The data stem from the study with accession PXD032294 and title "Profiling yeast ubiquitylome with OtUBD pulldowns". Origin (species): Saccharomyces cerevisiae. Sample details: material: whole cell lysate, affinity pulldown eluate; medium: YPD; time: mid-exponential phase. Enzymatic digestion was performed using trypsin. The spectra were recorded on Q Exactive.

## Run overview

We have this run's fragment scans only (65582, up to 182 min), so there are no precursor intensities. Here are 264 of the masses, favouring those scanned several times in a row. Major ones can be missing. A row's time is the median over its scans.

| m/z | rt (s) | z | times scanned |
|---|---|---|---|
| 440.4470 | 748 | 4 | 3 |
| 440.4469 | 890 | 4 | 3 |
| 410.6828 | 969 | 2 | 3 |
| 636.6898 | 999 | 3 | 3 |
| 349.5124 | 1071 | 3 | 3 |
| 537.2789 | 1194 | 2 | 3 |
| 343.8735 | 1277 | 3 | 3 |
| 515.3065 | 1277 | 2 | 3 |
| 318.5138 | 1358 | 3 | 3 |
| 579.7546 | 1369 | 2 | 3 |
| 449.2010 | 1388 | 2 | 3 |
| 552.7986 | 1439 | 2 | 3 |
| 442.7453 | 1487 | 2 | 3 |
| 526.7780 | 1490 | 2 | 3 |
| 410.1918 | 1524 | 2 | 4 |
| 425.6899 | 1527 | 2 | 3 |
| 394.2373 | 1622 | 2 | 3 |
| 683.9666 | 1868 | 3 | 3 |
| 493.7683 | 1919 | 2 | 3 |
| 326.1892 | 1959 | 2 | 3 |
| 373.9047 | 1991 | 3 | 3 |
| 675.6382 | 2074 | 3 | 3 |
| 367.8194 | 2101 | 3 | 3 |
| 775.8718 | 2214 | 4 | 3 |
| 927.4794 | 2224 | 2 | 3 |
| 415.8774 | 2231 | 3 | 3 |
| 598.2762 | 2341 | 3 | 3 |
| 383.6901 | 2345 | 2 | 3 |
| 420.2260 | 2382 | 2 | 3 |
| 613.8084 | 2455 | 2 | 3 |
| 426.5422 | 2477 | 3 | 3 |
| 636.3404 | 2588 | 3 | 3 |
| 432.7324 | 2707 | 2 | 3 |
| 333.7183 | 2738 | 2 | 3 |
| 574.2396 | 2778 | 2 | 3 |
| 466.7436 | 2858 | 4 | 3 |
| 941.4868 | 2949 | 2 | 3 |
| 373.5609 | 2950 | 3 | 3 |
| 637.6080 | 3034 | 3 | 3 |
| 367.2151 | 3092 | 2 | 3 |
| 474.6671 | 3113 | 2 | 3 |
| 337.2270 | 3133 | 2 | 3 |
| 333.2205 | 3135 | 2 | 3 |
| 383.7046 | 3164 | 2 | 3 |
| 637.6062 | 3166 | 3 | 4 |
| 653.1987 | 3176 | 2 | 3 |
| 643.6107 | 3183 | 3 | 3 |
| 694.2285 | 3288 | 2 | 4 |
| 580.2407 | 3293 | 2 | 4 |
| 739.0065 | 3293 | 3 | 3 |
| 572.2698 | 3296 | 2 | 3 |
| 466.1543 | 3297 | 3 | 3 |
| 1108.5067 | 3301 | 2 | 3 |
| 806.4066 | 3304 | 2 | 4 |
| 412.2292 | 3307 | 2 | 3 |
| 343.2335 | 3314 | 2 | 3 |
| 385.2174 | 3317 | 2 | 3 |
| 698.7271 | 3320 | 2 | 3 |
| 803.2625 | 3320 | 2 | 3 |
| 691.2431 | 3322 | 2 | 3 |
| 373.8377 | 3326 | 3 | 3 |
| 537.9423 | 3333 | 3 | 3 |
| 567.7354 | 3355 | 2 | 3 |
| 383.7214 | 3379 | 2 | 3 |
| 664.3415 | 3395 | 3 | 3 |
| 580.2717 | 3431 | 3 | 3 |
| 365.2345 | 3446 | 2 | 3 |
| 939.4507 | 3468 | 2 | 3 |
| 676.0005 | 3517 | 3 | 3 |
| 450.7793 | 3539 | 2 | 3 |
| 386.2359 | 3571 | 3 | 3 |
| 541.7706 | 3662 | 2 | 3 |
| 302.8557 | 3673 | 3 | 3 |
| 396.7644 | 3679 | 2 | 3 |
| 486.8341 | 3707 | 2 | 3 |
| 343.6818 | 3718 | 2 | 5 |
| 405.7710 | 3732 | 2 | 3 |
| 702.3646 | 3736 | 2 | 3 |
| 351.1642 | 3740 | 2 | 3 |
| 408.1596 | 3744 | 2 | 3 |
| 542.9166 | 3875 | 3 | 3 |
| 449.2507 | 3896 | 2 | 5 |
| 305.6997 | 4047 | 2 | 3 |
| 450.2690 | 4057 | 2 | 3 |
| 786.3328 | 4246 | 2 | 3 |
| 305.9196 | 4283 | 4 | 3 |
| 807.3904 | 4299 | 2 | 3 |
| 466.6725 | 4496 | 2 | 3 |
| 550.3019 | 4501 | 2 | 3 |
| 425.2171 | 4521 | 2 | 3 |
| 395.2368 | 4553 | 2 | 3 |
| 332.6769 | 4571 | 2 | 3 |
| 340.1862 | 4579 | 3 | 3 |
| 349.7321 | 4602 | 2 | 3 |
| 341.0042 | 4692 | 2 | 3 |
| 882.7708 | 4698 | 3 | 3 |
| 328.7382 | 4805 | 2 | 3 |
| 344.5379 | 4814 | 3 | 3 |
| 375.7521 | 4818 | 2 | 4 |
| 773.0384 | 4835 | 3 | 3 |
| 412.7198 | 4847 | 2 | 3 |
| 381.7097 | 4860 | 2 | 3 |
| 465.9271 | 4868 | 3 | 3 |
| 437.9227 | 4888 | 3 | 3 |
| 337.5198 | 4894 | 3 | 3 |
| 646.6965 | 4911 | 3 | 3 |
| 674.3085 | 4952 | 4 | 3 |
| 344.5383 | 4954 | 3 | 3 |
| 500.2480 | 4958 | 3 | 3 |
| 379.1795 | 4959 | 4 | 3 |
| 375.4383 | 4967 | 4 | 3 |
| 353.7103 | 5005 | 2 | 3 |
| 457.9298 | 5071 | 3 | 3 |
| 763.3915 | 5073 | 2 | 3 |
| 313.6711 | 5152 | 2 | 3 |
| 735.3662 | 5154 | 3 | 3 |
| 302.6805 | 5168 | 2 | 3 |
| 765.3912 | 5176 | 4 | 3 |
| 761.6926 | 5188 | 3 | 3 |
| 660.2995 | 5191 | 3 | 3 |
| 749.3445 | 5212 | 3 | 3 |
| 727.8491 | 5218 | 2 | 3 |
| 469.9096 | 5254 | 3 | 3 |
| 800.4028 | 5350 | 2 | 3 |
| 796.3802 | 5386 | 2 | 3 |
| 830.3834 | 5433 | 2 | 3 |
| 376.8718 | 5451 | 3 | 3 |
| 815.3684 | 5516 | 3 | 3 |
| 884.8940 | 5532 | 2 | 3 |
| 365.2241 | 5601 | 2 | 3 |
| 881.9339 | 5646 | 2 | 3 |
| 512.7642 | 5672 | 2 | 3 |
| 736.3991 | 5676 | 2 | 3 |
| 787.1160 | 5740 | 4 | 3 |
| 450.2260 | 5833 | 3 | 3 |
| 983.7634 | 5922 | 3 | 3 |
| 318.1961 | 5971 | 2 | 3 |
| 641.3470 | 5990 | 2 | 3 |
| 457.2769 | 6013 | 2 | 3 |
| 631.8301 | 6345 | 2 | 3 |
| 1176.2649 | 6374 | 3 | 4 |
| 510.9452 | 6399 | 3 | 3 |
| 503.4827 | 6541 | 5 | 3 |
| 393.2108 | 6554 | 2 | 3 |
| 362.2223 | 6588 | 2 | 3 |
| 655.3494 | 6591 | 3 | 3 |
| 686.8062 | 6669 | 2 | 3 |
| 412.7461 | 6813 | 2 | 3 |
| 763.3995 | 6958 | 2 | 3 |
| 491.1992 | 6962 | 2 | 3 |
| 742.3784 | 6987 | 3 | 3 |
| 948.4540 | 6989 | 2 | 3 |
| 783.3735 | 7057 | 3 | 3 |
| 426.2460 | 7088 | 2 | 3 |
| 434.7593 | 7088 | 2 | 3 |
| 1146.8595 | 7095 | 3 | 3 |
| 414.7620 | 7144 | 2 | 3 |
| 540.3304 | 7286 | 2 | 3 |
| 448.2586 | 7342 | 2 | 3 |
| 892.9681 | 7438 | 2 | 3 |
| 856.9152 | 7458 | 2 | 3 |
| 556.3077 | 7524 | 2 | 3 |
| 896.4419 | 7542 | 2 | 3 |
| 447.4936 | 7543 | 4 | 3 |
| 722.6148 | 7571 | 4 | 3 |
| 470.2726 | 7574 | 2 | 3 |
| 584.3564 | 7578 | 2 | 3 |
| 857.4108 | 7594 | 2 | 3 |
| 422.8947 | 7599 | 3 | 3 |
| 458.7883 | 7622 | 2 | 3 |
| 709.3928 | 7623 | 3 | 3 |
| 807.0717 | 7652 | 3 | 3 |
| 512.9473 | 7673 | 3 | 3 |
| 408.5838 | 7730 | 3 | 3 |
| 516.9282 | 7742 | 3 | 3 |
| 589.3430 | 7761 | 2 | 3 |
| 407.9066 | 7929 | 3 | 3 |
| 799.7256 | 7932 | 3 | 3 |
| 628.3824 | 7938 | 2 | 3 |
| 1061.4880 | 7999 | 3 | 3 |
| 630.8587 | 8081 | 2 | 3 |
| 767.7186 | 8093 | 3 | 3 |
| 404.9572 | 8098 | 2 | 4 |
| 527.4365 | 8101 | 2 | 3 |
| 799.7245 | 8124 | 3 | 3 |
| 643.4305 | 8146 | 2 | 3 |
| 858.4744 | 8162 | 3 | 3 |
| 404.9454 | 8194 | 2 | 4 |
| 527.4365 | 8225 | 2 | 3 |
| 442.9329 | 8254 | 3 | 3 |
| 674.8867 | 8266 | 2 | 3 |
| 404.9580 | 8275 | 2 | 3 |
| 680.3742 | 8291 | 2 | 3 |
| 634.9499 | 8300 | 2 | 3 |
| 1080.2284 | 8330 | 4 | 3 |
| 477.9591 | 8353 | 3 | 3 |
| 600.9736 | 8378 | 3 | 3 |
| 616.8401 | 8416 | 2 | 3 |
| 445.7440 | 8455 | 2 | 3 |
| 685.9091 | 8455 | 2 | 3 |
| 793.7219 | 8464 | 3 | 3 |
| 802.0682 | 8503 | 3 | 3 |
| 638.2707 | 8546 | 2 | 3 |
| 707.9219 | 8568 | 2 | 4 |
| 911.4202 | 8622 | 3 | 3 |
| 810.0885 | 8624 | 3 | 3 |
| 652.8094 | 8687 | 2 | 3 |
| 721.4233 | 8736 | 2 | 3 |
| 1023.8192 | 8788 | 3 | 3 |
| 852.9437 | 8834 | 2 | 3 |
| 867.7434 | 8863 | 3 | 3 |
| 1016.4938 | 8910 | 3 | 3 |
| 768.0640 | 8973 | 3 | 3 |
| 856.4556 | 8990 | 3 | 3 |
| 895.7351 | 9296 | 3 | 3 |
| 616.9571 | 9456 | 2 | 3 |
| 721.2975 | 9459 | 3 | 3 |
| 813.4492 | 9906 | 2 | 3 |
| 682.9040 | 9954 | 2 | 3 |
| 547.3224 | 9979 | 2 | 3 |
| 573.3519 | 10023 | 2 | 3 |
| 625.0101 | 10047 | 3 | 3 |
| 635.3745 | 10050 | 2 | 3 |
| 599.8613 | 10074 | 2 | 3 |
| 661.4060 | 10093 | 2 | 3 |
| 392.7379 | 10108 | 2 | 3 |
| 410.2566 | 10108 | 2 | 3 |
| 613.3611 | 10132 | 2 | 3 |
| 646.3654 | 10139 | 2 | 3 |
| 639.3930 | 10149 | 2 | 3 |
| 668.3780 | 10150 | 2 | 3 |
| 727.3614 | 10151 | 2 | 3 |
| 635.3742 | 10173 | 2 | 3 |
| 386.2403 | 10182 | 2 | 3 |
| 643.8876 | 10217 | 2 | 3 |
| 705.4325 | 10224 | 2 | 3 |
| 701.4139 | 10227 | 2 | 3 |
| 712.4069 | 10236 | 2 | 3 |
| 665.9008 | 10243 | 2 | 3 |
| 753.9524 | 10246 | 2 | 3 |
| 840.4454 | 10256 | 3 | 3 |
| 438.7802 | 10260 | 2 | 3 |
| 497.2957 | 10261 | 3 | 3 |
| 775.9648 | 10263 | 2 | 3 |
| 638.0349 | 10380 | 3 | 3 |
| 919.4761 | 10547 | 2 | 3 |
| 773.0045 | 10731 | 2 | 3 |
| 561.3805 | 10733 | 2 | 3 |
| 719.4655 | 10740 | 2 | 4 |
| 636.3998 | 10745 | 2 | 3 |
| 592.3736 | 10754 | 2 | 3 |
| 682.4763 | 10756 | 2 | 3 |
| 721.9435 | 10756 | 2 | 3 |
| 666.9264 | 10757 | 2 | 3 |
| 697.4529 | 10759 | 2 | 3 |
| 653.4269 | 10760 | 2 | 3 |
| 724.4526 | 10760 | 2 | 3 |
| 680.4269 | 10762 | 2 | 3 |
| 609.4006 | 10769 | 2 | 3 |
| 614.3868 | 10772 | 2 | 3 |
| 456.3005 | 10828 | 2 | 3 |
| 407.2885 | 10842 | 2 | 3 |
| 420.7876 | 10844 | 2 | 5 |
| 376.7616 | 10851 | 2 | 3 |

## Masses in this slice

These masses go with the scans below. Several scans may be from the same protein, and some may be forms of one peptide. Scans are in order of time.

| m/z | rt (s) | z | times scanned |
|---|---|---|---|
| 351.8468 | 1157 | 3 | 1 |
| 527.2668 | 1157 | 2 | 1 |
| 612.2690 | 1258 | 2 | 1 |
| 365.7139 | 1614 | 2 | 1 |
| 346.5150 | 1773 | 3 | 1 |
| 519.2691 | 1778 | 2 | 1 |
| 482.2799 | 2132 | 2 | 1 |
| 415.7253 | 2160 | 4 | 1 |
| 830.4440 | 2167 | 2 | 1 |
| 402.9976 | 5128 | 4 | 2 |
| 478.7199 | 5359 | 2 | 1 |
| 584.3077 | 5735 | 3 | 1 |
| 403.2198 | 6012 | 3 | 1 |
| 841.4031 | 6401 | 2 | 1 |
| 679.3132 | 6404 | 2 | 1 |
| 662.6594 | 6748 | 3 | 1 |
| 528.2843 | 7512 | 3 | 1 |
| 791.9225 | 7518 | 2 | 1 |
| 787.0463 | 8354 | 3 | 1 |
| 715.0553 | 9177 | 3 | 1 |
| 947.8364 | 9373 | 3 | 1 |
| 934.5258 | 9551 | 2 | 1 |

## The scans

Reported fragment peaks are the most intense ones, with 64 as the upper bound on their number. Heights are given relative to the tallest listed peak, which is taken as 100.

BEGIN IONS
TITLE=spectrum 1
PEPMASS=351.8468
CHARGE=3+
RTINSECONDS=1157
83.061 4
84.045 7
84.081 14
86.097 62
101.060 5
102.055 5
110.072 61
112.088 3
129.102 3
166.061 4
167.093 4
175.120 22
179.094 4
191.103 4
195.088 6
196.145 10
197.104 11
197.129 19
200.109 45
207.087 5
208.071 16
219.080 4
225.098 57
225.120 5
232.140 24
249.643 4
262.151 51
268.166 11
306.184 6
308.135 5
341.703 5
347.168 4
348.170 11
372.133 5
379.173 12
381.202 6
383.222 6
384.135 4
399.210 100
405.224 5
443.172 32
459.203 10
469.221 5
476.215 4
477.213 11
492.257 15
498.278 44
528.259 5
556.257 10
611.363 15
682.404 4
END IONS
First choice: SHM[+15.9949]ALVHSR
Certainty: 99%
From: Glutamate synthase [NADH] (GLT1, Q12680)
Labelled peaks: 175.120 is y1+, 262.151 is y2+, 399.210 is y3+, 200.109 is y3++, 498.278 is y4+, 249.643 is y4++, 611.363 is y5+, 306.184 is y5++, 682.404 is y6+, 341.703 is y6++, 225.098 is b2+, 372.133 is b3+, 443.172 is b4+, 556.257 is b5+, 381.202 is y3-H2O+, 191.103 is y3-H2O++, 207.087 is b2-H2O+, 308.135 is b3-CH4SO+, 379.173 is b4-CH4SO+, 492.257 is b5-CH4SO+, 197.104 is a2+, 528.259 is a5+, 219.080 is M[+15.9949]A internal, 469.221 is HM[+15.9949]AL internal, 86.097 is imm. L/I, 110.072 is imm. H, 112.088 is imm. R-NH3

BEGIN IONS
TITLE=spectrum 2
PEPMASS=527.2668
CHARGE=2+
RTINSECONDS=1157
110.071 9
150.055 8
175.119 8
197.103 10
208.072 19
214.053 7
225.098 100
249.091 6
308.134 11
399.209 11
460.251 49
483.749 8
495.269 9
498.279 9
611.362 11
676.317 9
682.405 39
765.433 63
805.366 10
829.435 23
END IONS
The same neutral mass as scan 1, at another charge and at about the same time. The peaks in common include that scan's b2+, y1+, y3+, y4+, y5+ and y6+.
First choice: SHM[+15.9949]ALVHSR
Certainty: 99%
From: Glutamate synthase [NADH] (GLT1, Q12680)
Labelled peaks: 175.119 is y1+, 399.209 is y3+, 498.279 is y4+, 611.362 is y5+, 682.405 is y6+, 829.435 is y7+, 483.749 is y8++, 225.098 is b2+, 765.433 is y7-CH4SO+, 308.134 is b3-CH4SO+, 197.103 is a2+, 495.269 is p-CH4SO++, 110.071 is imm. H

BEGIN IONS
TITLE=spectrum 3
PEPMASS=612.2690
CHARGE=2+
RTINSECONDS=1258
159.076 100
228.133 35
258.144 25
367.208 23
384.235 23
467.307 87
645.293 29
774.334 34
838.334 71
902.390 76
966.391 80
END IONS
First choice: SAVQENGDTM[+15.9949]R
Certainty: 90%
From: Glutamate synthase [NADH] (GLT1, Q12680)
Labelled peaks: 838.334 is y7+, 966.391 is y8+, 159.076 is b2+, 258.144 is b3+, 902.390 is b9+, 645.293 is y6-CH4SO+, 774.334 is y7-CH4SO+, 228.133 is VQ internal

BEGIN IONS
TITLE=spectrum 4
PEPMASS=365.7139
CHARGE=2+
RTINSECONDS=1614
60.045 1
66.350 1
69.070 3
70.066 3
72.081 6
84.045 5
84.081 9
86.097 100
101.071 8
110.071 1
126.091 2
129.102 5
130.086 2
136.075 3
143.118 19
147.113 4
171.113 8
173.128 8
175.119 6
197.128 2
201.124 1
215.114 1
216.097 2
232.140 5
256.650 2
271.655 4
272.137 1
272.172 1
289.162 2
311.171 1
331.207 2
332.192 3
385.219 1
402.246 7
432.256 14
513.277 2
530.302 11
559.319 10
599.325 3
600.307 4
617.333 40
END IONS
First choice: LGQTVGR
Certainty: 99%
From: Ribosome production factor 1 (RPF1, P38805)
Labelled peaks: 175.119 is y1+, 232.140 is y2+, 331.207 is y3+, 432.256 is y4+, 617.333 is y6+, 171.113 is b2+, 215.114 is y2-NH3+, 271.655 is y5-H2O++, 599.325 is y6-H2O+, 600.307 is y6-NH3+, 143.118 is a2+, 173.128 is TV-CO internal, 201.124 is TV internal, 72.081 is imm. V, 84.045 is imm. Q-NH3, 86.097 is imm. L/I, 101.071 is imm. Q

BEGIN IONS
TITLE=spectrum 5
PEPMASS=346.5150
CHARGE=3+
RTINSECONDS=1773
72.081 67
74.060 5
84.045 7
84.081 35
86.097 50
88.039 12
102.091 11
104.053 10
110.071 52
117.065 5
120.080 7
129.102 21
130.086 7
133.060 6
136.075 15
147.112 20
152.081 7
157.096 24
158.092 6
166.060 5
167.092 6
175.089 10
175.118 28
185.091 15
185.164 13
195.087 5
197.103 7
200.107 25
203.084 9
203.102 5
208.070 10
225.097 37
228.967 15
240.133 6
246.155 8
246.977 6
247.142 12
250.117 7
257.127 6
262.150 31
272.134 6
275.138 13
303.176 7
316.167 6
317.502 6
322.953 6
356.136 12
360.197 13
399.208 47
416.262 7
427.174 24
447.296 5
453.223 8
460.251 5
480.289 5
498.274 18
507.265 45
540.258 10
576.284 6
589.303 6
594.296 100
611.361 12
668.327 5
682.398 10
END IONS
Compared with scan 1, this peptide measures about 16.00 Da lighter. Shared peaks include scan 1's b2+, y1+, y2+, y3+, y3++, y4+, y5+ and y6+. Shifted by that mass: scan 1's b3+ to 356.136, b4+ to 427.174, b5+ to 540.258.
First choice: SHMALVHSR
Certainty: 99%
From: Glutamate synthase [NADH] (GLT1, Q12680)
Labelled peaks: 175.118 is y1+, 262.150 is y2+, 399.208 is y3+, 200.107 is y3++, 498.274 is y4+, 611.361 is y5+, 682.398 is y6+, 317.502 is y8+++, 225.097 is b2+, 356.136 is b3+, 427.174 is b4+, 540.258 is b5+, 158.092 is y1-NH3+, 197.103 is a2+, 175.089 is MA-CO internal, 203.084 is MA internal, 316.167 is MAL internal, 453.223 is HMAL internal, 72.081 is imm. V, 86.097 is imm. L/I, 104.053 is imm. M, 110.071 is imm. H

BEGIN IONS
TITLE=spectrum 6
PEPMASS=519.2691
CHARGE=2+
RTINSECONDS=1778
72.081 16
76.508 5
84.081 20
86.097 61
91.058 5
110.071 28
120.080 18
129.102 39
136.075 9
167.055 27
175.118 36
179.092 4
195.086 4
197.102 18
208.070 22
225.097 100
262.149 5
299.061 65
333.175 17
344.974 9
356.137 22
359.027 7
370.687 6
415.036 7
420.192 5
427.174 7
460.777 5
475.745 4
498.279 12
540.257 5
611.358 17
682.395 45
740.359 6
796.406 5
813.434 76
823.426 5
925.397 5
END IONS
The same neutral mass as scan 5, at another charge and at about the same time. Recurring here: scan 5's b3+, b4+, b5+, y1+, y2+, y4+, y5+ and y6+.
First choice: SHMALVHSR
Certainty: 99%
From: Glutamate synthase [NADH] (GLT1, Q12680)
Labelled peaks: 175.118 is y1+, 262.149 is y2+, 498.279 is y4+, 611.358 is y5+, 682.395 is y6+, 813.434 is y7+, 475.745 is y8++, 225.097 is b2+, 356.137 is b3+, 427.174 is b4+, 540.257 is b5+, 796.406 is y7-NH3+, 197.102 is a2+, 72.081 is imm. V, 86.097 is imm. L/I, 110.071 is imm. H

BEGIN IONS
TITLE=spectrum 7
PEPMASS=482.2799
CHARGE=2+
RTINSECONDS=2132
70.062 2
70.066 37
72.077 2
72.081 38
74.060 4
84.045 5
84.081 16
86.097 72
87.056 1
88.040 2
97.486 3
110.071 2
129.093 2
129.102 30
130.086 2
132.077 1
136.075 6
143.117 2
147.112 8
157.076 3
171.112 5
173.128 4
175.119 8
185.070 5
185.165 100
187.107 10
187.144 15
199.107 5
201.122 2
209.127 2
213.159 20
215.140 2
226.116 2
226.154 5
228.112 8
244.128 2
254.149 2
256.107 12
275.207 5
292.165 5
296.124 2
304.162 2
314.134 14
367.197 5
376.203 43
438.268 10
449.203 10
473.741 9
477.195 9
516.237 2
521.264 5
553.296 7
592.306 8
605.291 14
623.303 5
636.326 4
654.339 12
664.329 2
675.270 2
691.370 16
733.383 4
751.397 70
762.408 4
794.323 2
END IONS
First choice: VIPTDYKK
Certainty: 99%
From: Glutamate synthase [NADH] (GLT1, Q12680)
Labelled peaks: 147.112 is y1+, 275.207 is y2+, 438.268 is y3+, 553.296 is y4+, 654.339 is y5+, 751.397 is y6+, 376.203 is y6++, 213.159 is b2+, 129.102 is y1-H2O+, 130.086 is y1-NH3+, 733.383 is y6-H2O+, 367.197 is y6-H2O++, 185.165 is a2+, 171.112 is PT-CO internal, 199.107 is PT internal, 292.165 is YK internal, 296.124 is PTD-H2O internal, 314.134 is PTD internal, 477.195 is PTDY internal, 605.291 is PTDYK internal, 70.066 is imm. P, 72.081 is imm. V, 74.060 is imm. T, 84.081 is imm. K-NH3, 86.097 is imm. L/I, 88.040 is imm. D, 136.075 is imm. Y

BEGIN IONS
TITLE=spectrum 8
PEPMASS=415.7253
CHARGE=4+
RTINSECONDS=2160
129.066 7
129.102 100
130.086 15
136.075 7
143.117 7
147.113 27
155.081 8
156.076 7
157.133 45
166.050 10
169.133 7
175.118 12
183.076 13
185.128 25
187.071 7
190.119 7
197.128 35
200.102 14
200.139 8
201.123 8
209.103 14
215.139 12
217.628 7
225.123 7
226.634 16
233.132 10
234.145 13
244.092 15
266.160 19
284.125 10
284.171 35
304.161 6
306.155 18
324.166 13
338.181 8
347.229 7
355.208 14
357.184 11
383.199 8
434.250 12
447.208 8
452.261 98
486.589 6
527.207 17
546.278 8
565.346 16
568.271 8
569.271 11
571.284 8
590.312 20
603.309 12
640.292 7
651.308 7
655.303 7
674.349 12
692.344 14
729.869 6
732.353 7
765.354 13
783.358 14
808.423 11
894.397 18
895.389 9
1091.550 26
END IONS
First choice: IAQGAKPGEGGELPAHK
Certainty: 99%
From: Glutamate synthase [NADH] (GLT1, Q12680)
Labelled peaks: 147.113 is y1+, 284.171 is y2+, 355.208 is y3+, 452.261 is y4+, 226.634 is y4++, 565.346 is y5+, 808.423 is y8+, 1091.550 is y11+, 546.278 is y11++, 674.349 is y14++, 185.128 is b2+, 129.102 is y1-H2O+, 130.086 is y1-NH3+, 266.160 is y2-H2O+, 338.181 is y3-NH3+, 434.250 is y4-H2O+, 729.869 is y15-NH3++, 157.133 is a2+, 244.092 is GEG internal, 284.125 is PGE internal, 306.155 is PAH internal, 527.207 is PGEGGE internal

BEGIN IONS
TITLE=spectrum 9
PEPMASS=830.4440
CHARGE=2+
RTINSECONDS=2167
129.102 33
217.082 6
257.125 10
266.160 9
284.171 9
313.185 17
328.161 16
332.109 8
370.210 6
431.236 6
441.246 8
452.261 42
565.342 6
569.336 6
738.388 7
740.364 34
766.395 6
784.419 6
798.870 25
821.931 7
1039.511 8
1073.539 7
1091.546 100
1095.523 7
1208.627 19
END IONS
Same neutral mass as scan 8, at another charge and at about the same time. Shared peaks include scan 8's y2+, y4+, y5+ and y11+.
First choice: IAQGAKPGEGGELPAHK
Certainty: 99%
From: Glutamate synthase [NADH] (GLT1, Q12680)
Labelled peaks: 284.171 is y2+, 452.261 is y4+, 565.342 is y5+, 1091.546 is y11+, 738.388 is y15++, 313.185 is b3+, 370.210 is b4+, 441.246 is b5+, 569.336 is b6+, 1095.523 is b12+, 1208.627 is b13+, 129.102 is y1-H2O+, 266.160 is y2-H2O+, 1073.539 is y11-H2O+, 821.931 is p-NH3++, 257.125 is AQG internal, 328.161 is AQGA internal

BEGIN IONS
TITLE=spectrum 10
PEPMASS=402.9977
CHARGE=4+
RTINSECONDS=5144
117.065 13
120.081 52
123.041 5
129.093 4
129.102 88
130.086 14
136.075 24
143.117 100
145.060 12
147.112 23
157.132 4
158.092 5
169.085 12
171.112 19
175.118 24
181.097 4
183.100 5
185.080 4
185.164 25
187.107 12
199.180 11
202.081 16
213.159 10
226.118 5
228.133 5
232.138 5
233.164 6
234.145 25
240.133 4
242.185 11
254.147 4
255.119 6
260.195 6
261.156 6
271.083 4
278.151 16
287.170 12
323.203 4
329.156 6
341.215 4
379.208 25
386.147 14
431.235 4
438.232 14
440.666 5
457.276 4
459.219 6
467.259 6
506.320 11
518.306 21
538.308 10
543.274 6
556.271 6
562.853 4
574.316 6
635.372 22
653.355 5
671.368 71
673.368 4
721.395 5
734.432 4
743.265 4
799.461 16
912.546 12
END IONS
First choice: GLSGGIIVIKPPKDSK
Certainty: 99%
From: Glutamate synthase [NADH] (GLT1, Q12680)
Labelled peaks: 147.112 is y1+, 234.145 is y2+, 574.316 is y5+, 671.368 is y6+, 799.461 is y7+, 912.546 is y8+, 562.853 is y10++, 171.112 is b2+, 129.102 is y1-H2O+, 130.086 is y1-NH3+, 653.355 is y6-H2O+, 240.133 is b3-H2O+, 467.259 is b6-H2O+, 143.117 is a2+, 202.081 is SGG internal, 228.133 is GGI internal, 323.203 is KPP internal, 341.215 is GGII internal, 438.232 is PPKD internal

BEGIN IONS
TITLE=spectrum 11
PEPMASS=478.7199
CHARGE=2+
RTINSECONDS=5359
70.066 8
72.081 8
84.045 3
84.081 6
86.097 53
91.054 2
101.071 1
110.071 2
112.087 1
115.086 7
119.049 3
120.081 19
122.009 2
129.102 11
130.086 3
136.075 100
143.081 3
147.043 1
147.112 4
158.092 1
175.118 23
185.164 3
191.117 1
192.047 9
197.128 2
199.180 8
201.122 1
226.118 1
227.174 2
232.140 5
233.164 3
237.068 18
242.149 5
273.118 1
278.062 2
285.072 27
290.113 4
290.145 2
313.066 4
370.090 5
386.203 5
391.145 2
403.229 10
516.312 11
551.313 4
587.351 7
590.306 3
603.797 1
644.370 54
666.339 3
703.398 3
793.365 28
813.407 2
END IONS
First choice: YC[+45.9877]GAILDR
Certainty: 99%
From: Glutamate synthase [NADH] (GLT1, Q12680)
Labelled peaks: 175.118 is y1+, 290.145 is y2+, 403.229 is y3+, 516.312 is y4+, 587.351 is y5+, 644.370 is y6+, 793.365 is y7+, 313.066 is b2+, 370.090 is b3+, 158.092 is y1-NH3+, 273.118 is y2-NH3+, 386.203 is y3-NH3+, 285.072 is a2+, 199.180 is IL-CO internal, 227.174 is IL internal, 242.149 is GAI internal, 278.062 is C[+45.9877]GA internal, 391.145 is C[+45.9877]GAI internal, 86.097 is imm. L/I, 112.087 is imm. R-NH3, 136.075 is imm. Y

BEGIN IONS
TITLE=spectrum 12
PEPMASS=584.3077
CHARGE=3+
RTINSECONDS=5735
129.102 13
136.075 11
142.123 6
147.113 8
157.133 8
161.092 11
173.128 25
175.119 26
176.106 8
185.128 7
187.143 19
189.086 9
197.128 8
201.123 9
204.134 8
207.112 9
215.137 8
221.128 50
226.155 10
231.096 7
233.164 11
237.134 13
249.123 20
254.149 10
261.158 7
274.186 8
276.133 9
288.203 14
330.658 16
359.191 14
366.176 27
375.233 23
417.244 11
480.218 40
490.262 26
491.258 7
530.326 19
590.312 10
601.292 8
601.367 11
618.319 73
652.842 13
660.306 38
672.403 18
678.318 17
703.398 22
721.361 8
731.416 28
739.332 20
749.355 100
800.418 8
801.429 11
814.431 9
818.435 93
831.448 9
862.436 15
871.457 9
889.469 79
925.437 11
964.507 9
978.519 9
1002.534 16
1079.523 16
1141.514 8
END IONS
First choice: HVNEPTAIASLQDTVR
Certainty: 99%
From: Glutamate synthase [NADH] (GLT1, Q12680)
Labelled peaks: 175.119 is y1+, 274.186 is y2+, 375.233 is y3+, 490.262 is y4+, 618.319 is y5+, 818.435 is y7+, 889.469 is y8+, 237.134 is b2+, 480.218 is b4+, 678.318 is b6+, 749.355 is b7+, 862.436 is b8+, 601.292 is y5-NH3+, 800.418 is y7-H2O+, 871.457 is y8-H2O+, 660.306 is b6-H2O+, 330.658 is b6-H2O++, 366.176 is b7-H2O++, 721.361 is a7+, 157.133 is AI-CO internal, 173.128 is SL-CO internal, 185.128 is AI internal, 201.123 is SL internal

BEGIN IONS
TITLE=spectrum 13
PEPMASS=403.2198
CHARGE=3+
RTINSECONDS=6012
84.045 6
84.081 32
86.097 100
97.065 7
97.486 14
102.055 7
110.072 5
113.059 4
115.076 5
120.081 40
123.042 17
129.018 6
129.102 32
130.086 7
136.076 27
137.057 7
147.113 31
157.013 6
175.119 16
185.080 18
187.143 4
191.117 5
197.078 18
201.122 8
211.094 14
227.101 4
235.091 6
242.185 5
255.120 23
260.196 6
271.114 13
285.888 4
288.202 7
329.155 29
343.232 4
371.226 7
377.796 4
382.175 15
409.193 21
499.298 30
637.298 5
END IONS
First choice: LKEISDIC[+45.9877]IK
Certainty: 90%
From: Ribosome production factor 1 (RPF1, P38805)
Labelled peaks: 147.113 is y1+, 260.196 is y2+, 409.193 is y3+, 637.298 is y5+, 242.185 is b2+, 371.226 is b3+, 129.102 is y1-H2O+, 130.086 is y1-NH3+, 343.232 is a3+, 84.045 is imm. E-H2O, 84.081 is imm. K-NH3, 86.097 is imm. L/I, 102.055 is imm. E

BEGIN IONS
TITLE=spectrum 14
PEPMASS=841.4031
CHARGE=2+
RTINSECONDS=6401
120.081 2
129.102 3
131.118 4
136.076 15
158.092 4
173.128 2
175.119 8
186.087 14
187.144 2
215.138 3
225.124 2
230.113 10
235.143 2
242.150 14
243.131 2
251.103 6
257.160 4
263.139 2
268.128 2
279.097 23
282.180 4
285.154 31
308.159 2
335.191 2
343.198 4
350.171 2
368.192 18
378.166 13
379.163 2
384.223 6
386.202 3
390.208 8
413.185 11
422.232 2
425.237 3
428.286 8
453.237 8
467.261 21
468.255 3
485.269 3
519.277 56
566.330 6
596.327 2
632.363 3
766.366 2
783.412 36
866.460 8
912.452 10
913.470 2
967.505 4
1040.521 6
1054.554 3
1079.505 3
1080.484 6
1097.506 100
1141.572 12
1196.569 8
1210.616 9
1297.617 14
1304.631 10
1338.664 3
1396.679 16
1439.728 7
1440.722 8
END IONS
First choice: YDVYSSTSFIPSTSK
Certainty: 99%
From: Protein virilizer (VIR1, P53185)
Labelled peaks: 335.191 is y3+, 422.232 is y4+, 519.277 is y5+, 632.363 is y6+, 866.460 is y8+, 967.505 is y9+, 1054.554 is y10+, 1141.572 is y11+, 1304.631 is y12+, 279.097 is b2+, 378.166 is b3+, 129.102 is y1-H2O+, 251.103 is a2+, 350.171 is a3+, 120.081 is imm. F, 136.076 is imm. Y

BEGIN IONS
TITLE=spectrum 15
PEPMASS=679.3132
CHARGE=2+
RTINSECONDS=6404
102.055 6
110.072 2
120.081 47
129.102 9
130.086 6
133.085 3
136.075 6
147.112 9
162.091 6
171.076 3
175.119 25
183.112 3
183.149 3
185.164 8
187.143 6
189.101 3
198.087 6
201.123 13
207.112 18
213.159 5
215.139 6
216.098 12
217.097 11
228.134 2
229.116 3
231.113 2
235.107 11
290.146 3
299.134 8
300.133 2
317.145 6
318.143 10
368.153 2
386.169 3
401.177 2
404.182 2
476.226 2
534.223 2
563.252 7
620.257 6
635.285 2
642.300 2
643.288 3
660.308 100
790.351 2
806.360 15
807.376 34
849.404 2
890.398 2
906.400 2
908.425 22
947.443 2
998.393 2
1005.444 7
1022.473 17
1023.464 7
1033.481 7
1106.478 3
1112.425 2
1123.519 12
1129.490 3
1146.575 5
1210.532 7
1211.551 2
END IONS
First choice: FSTNTFPSWDR
Certainty: 99%
From: Glutamate synthase [NADH] (GLT1, Q12680)
Labelled peaks: 175.119 is y1+, 290.146 is y2+, 476.226 is y3+, 563.252 is y4+, 660.308 is y5+, 807.376 is y6+, 908.425 is y7+, 1022.473 is y8+, 1123.519 is y9+, 1210.532 is y10+, 235.107 is b2+, 642.300 is y5-H2O+, 643.288 is y5-NH3+, 790.351 is y6-NH3+, 1005.444 is y8-NH3+, 1106.478 is y9-NH3+, 217.097 is b2-H2O+, 318.143 is b3-H2O+, 534.223 is b5-NH3+, 207.112 is a2+, 198.087 is TN-H2O internal, 216.098 is TN internal, 299.134 is TNT-H2O internal, 317.145 is TNT internal, 120.081 is imm. F

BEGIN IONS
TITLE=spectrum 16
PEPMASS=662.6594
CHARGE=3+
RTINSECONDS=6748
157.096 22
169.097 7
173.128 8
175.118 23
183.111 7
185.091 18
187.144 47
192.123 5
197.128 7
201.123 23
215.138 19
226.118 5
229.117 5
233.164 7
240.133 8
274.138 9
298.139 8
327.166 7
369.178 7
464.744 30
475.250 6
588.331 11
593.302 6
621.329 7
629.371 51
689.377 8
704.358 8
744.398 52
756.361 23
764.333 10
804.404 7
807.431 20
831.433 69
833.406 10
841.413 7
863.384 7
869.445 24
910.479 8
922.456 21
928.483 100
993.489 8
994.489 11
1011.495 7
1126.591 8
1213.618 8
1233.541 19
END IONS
First choice: FLM[+15.9949]DGTTYLPSN[+0.9840]GGIVQR
Certainty: 90%
From: Glutamate synthase [NADH] (GLT1, Q12680)
Labelled peaks: 175.118 is y1+, 629.371 is y6+, 744.398 is y7+, 831.433 is y8+, 928.483 is y9+, 464.744 is y9++, 910.479 is y9-H2O+, 764.333 is b7-H2O+, 994.489 is b9-CH4SO+, 233.164 is a2+, 993.489 is p++, 157.096 is PS-CO internal, 185.091 is PS internal, 475.250 is TYLP internal

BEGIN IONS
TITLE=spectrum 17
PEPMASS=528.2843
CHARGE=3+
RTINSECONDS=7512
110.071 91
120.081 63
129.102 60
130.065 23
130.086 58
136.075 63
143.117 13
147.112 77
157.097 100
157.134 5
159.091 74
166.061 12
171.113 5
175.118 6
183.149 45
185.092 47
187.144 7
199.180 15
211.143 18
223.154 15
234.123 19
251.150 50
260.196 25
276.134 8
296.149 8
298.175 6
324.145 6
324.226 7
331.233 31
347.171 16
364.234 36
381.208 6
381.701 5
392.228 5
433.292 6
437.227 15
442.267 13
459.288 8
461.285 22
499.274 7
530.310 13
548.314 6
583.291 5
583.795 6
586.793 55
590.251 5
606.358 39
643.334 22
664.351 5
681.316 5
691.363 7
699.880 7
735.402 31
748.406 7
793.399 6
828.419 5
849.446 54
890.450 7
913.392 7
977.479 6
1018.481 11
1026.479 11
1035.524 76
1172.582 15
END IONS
First choice: SPILHWNEFQALK
Certainty: 99%
From: Glutamate synthase [NADH] (GLT1, Q12680)
Labelled peaks: 147.112 is y1+, 260.196 is y2+, 331.233 is y3+, 459.288 is y4+, 606.358 is y5+, 735.402 is y6+, 849.446 is y7+, 1035.524 is y8+, 1172.582 is y9+, 586.793 is y9++, 643.334 is y10++, 699.880 is y11++, 748.406 is y12++, 499.274 is y12+++, 185.092 is b2+, 298.175 is b3+, 548.314 is b5+, 977.479 is b8+, 129.102 is y1-H2O+, 130.086 is y1-NH3+, 442.267 is y4-NH3+, 691.363 is y11-NH3++, 530.310 is b5-H2O+, 157.097 is a2+, 183.149 is PI-CO internal, 211.143 is PI internal, 223.154 is LH-CO internal, 251.150 is LH internal, 276.134 is FQ internal, 296.149 is HW-CO internal, 324.145 is HW internal, 324.226 is PIL internal, 347.171 is FQA internal, 364.234 is ILH internal, 437.227 is LHW internal, 461.285 is PILH internal, 110.071 is imm. H, 120.081 is imm. F, 159.091 is imm. W

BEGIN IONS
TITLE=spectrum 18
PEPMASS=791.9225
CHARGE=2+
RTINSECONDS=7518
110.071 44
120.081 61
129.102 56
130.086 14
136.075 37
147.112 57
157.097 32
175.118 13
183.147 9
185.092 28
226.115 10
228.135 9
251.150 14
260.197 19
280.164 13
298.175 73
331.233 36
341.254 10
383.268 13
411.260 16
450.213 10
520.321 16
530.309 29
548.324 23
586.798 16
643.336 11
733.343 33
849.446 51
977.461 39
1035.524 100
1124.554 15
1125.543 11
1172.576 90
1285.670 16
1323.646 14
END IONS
The same neutral mass as scan 17, in a different charge state and at about the same time. Shared peaks include that scan's y1+, y2+, y3+, y7+, y8+, y9+, y9++ and y10++.
First choice: SPILHWNEFQALK
Certainty: 99%
From: Glutamate synthase [NADH] (GLT1, Q12680)
Labelled peaks: 147.112 is y1+, 260.197 is y2+, 331.233 is y3+, 849.446 is y7+, 1035.524 is y8+, 1172.576 is y9+, 586.798 is y9++, 1285.670 is y10+, 643.336 is y10++, 185.092 is b2+, 298.175 is b3+, 411.260 is b4+, 548.324 is b5+, 1124.554 is b9+, 1323.646 is b11+, 129.102 is y1-H2O+, 130.086 is y1-NH3+, 280.164 is b3-H2O+, 530.309 is b5-H2O+, 157.097 is a2+, 520.321 is a5+, 251.150 is LH internal, 110.071 is imm. H, 120.081 is imm. F

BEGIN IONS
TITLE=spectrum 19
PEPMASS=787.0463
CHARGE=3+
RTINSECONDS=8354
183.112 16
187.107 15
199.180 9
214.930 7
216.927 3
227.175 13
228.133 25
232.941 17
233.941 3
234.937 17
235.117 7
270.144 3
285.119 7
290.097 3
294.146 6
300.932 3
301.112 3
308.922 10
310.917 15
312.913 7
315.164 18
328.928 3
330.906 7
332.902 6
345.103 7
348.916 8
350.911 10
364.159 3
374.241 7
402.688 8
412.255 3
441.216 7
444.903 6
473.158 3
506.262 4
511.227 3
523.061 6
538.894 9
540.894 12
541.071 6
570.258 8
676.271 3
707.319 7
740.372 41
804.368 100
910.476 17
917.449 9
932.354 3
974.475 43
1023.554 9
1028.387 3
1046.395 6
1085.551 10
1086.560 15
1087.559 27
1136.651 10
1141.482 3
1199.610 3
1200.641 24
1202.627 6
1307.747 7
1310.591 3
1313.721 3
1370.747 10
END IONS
First choice: GAVSSDGN[+0.9840]GDGAGILLGIPHEFM[+15.9949]K
Certainty: 85%
Other candidates: something else (15%)
From: Glutamate synthase [NADH] (GLT1, Q12680)
Labelled peaks: 294.146 is y2+, 441.216 is y3+, 570.258 is y4+, 707.319 is y5+, 804.368 is y6+, 402.688 is y6++, 917.449 is y7+, 974.475 is y8+, 1087.559 is y9+, 1200.641 is y10+, 1313.721 is y11+, 1370.747 is y12+, 228.133 is b3+, 315.164 is b4+, 1046.395 is b13+, 506.262 is y4-CH4SO+, 740.372 is y6-CH4SO+, 910.476 is y8-CH4SO+, 1023.554 is y9-CH4SO+, 1028.387 is b13-H2O+, 1141.482 is b14-H2O+, 187.107 is VS internal, 199.180 is IL-CO internal, 227.175 is IL internal, 235.117 is PH internal, 290.097 is SSD internal, 301.112 is GDGA internal, 345.103 is DGN[+0.9840]G internal, 364.159 is PHE internal, 511.227 is PHEF internal

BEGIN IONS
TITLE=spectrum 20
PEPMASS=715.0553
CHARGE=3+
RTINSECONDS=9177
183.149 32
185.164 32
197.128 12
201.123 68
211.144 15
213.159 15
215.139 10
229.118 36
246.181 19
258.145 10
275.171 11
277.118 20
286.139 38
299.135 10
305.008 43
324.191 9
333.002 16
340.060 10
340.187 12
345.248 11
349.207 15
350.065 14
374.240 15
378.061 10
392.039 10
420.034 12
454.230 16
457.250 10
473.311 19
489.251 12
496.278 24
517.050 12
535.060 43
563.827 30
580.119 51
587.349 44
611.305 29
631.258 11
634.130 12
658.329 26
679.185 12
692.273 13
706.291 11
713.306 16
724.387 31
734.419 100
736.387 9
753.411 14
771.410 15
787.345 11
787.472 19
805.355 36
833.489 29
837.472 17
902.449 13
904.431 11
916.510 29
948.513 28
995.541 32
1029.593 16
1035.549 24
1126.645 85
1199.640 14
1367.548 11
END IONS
First choice: VIC[+45.9877]ASEVGVIPIENSLVVQK
Certainty: 98%
From: Glutamate synthase [NADH] (GLT1, Q12680)
Labelled peaks: 275.171 is y2+, 374.240 is y3+, 473.311 is y4+, 787.472 is y7+, 916.510 is y8+, 1029.593 is y9+, 1126.645 is y10+, 563.827 is y10++, 213.159 is b2+, 805.355 is b8+, 904.431 is b9+, 258.145 is y2-NH3+, 631.258 is b6-H2O+, 787.345 is b8-H2O+, 185.164 is a2+, 286.139 is EVG internal, 340.187 is PIE internal, 454.230 is PIEN internal

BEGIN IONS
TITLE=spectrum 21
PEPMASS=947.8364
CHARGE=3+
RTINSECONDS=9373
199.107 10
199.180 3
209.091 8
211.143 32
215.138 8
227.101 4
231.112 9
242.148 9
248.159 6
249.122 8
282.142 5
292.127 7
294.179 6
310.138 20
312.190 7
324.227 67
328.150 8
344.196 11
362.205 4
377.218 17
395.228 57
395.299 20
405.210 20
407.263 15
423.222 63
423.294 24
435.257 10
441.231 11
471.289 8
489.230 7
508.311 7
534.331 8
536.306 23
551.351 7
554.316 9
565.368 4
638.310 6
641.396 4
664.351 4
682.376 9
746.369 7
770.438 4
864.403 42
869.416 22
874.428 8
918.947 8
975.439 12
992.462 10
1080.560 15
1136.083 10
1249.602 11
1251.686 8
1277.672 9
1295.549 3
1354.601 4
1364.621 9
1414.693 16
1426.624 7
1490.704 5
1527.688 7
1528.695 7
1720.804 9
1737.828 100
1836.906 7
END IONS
First choice: EPTILQPLLVPLYDEKQPEFNETK
Certainty: 99%
From: Glutamate synthase [NADH] (GLT1, Q12680)
Labelled peaks: 248.159 is y2+, 638.310 is y5+, 864.403 is y7+, 992.462 is y8+, 1249.602 is y10+, 1364.621 is y11+, 1527.688 is y12+, 1737.828 is y14+, 869.416 is y14++, 1836.906 is y15+, 918.947 is y15++, 1080.560 is y18++, 227.101 is b2+, 328.150 is b3+, 441.231 is b4+, 554.316 is b5+, 682.376 is b6+, 975.439 is y8-NH3+, 1720.804 is y14-NH3+, 1136.083 is y19-NH3++, 209.091 is b2-H2O+, 310.138 is b3-H2O+, 423.222 is b4-H2O+, 536.306 is b5-H2O+, 199.107 is a2+, 211.143 is PL internal, 215.138 is TI internal, 242.148 is LQ internal, 294.179 is PTI-H2O internal, 312.190 is PTI internal, 324.227 is PLL internal, 423.294 is PLLV internal, 489.230 is PLYD internal, 746.369 is PLYDEK internal, 1528.695 is y12+ iso1

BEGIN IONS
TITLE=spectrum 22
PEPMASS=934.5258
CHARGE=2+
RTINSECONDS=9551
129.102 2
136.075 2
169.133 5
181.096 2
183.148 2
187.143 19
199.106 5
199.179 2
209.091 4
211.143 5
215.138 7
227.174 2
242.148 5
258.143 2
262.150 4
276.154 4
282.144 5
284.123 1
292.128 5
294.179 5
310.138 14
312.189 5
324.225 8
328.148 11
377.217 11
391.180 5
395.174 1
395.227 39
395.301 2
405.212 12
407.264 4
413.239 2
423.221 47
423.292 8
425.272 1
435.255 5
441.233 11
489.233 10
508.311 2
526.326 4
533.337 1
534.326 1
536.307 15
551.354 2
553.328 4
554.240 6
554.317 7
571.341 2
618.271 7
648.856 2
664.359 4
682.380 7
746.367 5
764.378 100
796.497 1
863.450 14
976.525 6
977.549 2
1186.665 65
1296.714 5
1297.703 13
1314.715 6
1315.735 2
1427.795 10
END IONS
Against scan 21, the neutral mass is about 973.45 Da lighter. Recurring here: scan 21's b3+, b4+, b5+ and b6+. Moved by the same mass: that scan's y10+ to 276.154 (y2+ here), y11+ to 391.180 (y3+ here), y12+ to 554.240 (y4+ here), y14+ to 764.378 (y6+ here), y15+ to 863.450 (y7+ here).
First choice: EPTILQPLLVPLYDEK
Certainty: 99%
From: Glutamate synthase [NADH] (GLT1, Q12680)
Labelled peaks: 276.154 is y2+, 391.180 is y3+, 554.240 is y4+, 764.378 is y6+, 863.450 is y7+, 976.525 is y8+, 1186.665 is y10+, 1314.715 is y11+, 1427.795 is y12+, 328.148 is b3+, 441.233 is b4+, 554.317 is b5+, 682.380 is b6+, 129.102 is y1-H2O+, 258.143 is y2-H2O+, 746.367 is y6-H2O+, 1296.714 is y11-H2O+, 1297.703 is y11-NH3+, 648.856 is y11-H2O++, 209.091 is b2-H2O+, 310.138 is b3-H2O+, 423.221 is b4-H2O+, 536.307 is b5-H2O+, 664.359 is b6-H2O+, 199.106 is a2+, 413.239 is a4+, 183.148 is PL-CO internal, 187.143 is TI-CO internal, 199.179 is IL-CO internal, 211.143 is PL internal, 215.138 is TI internal, 227.174 is IL internal, 242.148 is LQ internal, 294.179 is PTI-H2O internal, 312.189 is PTI internal, 324.225 is PLL internal, 423.292 is PLLV internal, 425.272 is PTIL internal, 489.233 is PLYD internal, 553.328 is PTILQ internal, 618.271 is PLYDE internal, 136.075 is imm. Y

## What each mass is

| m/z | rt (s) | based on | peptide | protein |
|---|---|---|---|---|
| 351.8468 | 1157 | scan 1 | SHM[+15.9949]ALVHSR | GLT1 |
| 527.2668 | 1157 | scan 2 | SHM[+15.9949]ALVHSR | GLT1 |
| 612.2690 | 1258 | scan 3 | SAVQENGDTM[+15.9949]R | GLT1 |
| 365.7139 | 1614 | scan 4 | LGQTVGR | RPF1 |
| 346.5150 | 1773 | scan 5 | SHMALVHSR | GLT1 |
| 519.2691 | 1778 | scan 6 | SHMALVHSR | GLT1 |
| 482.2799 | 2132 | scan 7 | VIPTDYKK | GLT1 |
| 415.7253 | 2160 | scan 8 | IAQGAKPGEGGELPAHK | GLT1 |
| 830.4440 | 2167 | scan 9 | IAQGAKPGEGGELPAHK | GLT1 |
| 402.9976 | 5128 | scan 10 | GLSGGIIVIKPPKDSK | GLT1 |
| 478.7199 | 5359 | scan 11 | YC[+45.9877]GAILDR | GLT1 |
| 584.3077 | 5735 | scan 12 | HVNEPTAIASLQDTVR | GLT1 |
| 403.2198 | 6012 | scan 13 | LKEISDIC[+45.9877]IK | RPF1 |
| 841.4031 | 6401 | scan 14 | YDVYSSTSFIPSTSK | VIR1 |
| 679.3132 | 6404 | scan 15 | FSTNTFPSWDR | GLT1 |
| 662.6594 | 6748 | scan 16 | FLM[+15.9949]DGTTYLPSN[+0.9840]GGIVQR | GLT1 |
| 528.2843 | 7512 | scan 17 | SPILHWNEFQALK | GLT1 |
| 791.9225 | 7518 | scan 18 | SPILHWNEFQALK | GLT1 |
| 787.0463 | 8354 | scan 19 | GAVSSDGN[+0.9840]GDGAGILLGIPHEFM[+15.9949]K | GLT1 |
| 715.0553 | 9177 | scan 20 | VIC[+45.9877]ASEVGVIPIENSLVVQK | GLT1 |
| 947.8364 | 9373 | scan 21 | EPTILQPLLVPLYDEKQPEFNETK | GLT1 |
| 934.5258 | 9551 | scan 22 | EPTILQPLLVPLYDEK | GLT1 |

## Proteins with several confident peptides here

- Scans 1, 2, 3, 5, 6, 7, 8, 9, 10, 11, 12, 15, 16, 17, 18, 19, 20, 21 and 22: 14 peptides of Glutamate synthase [NADH] (GLT1, Q12680). These scans cover residues 85-108, 182-205, 262-281, 399-406, 422-441, 612-624, 869-884, 977-987, 1015-1031, 1384-1399, 1545-1552 and 2116-2133 of its 2145 residues.
- Scans 4 and 13: 2 peptides of Ribosome production factor 1 (RPF1, P38805). These scans cover residues 132-141 and 206-212 of its 295 residues.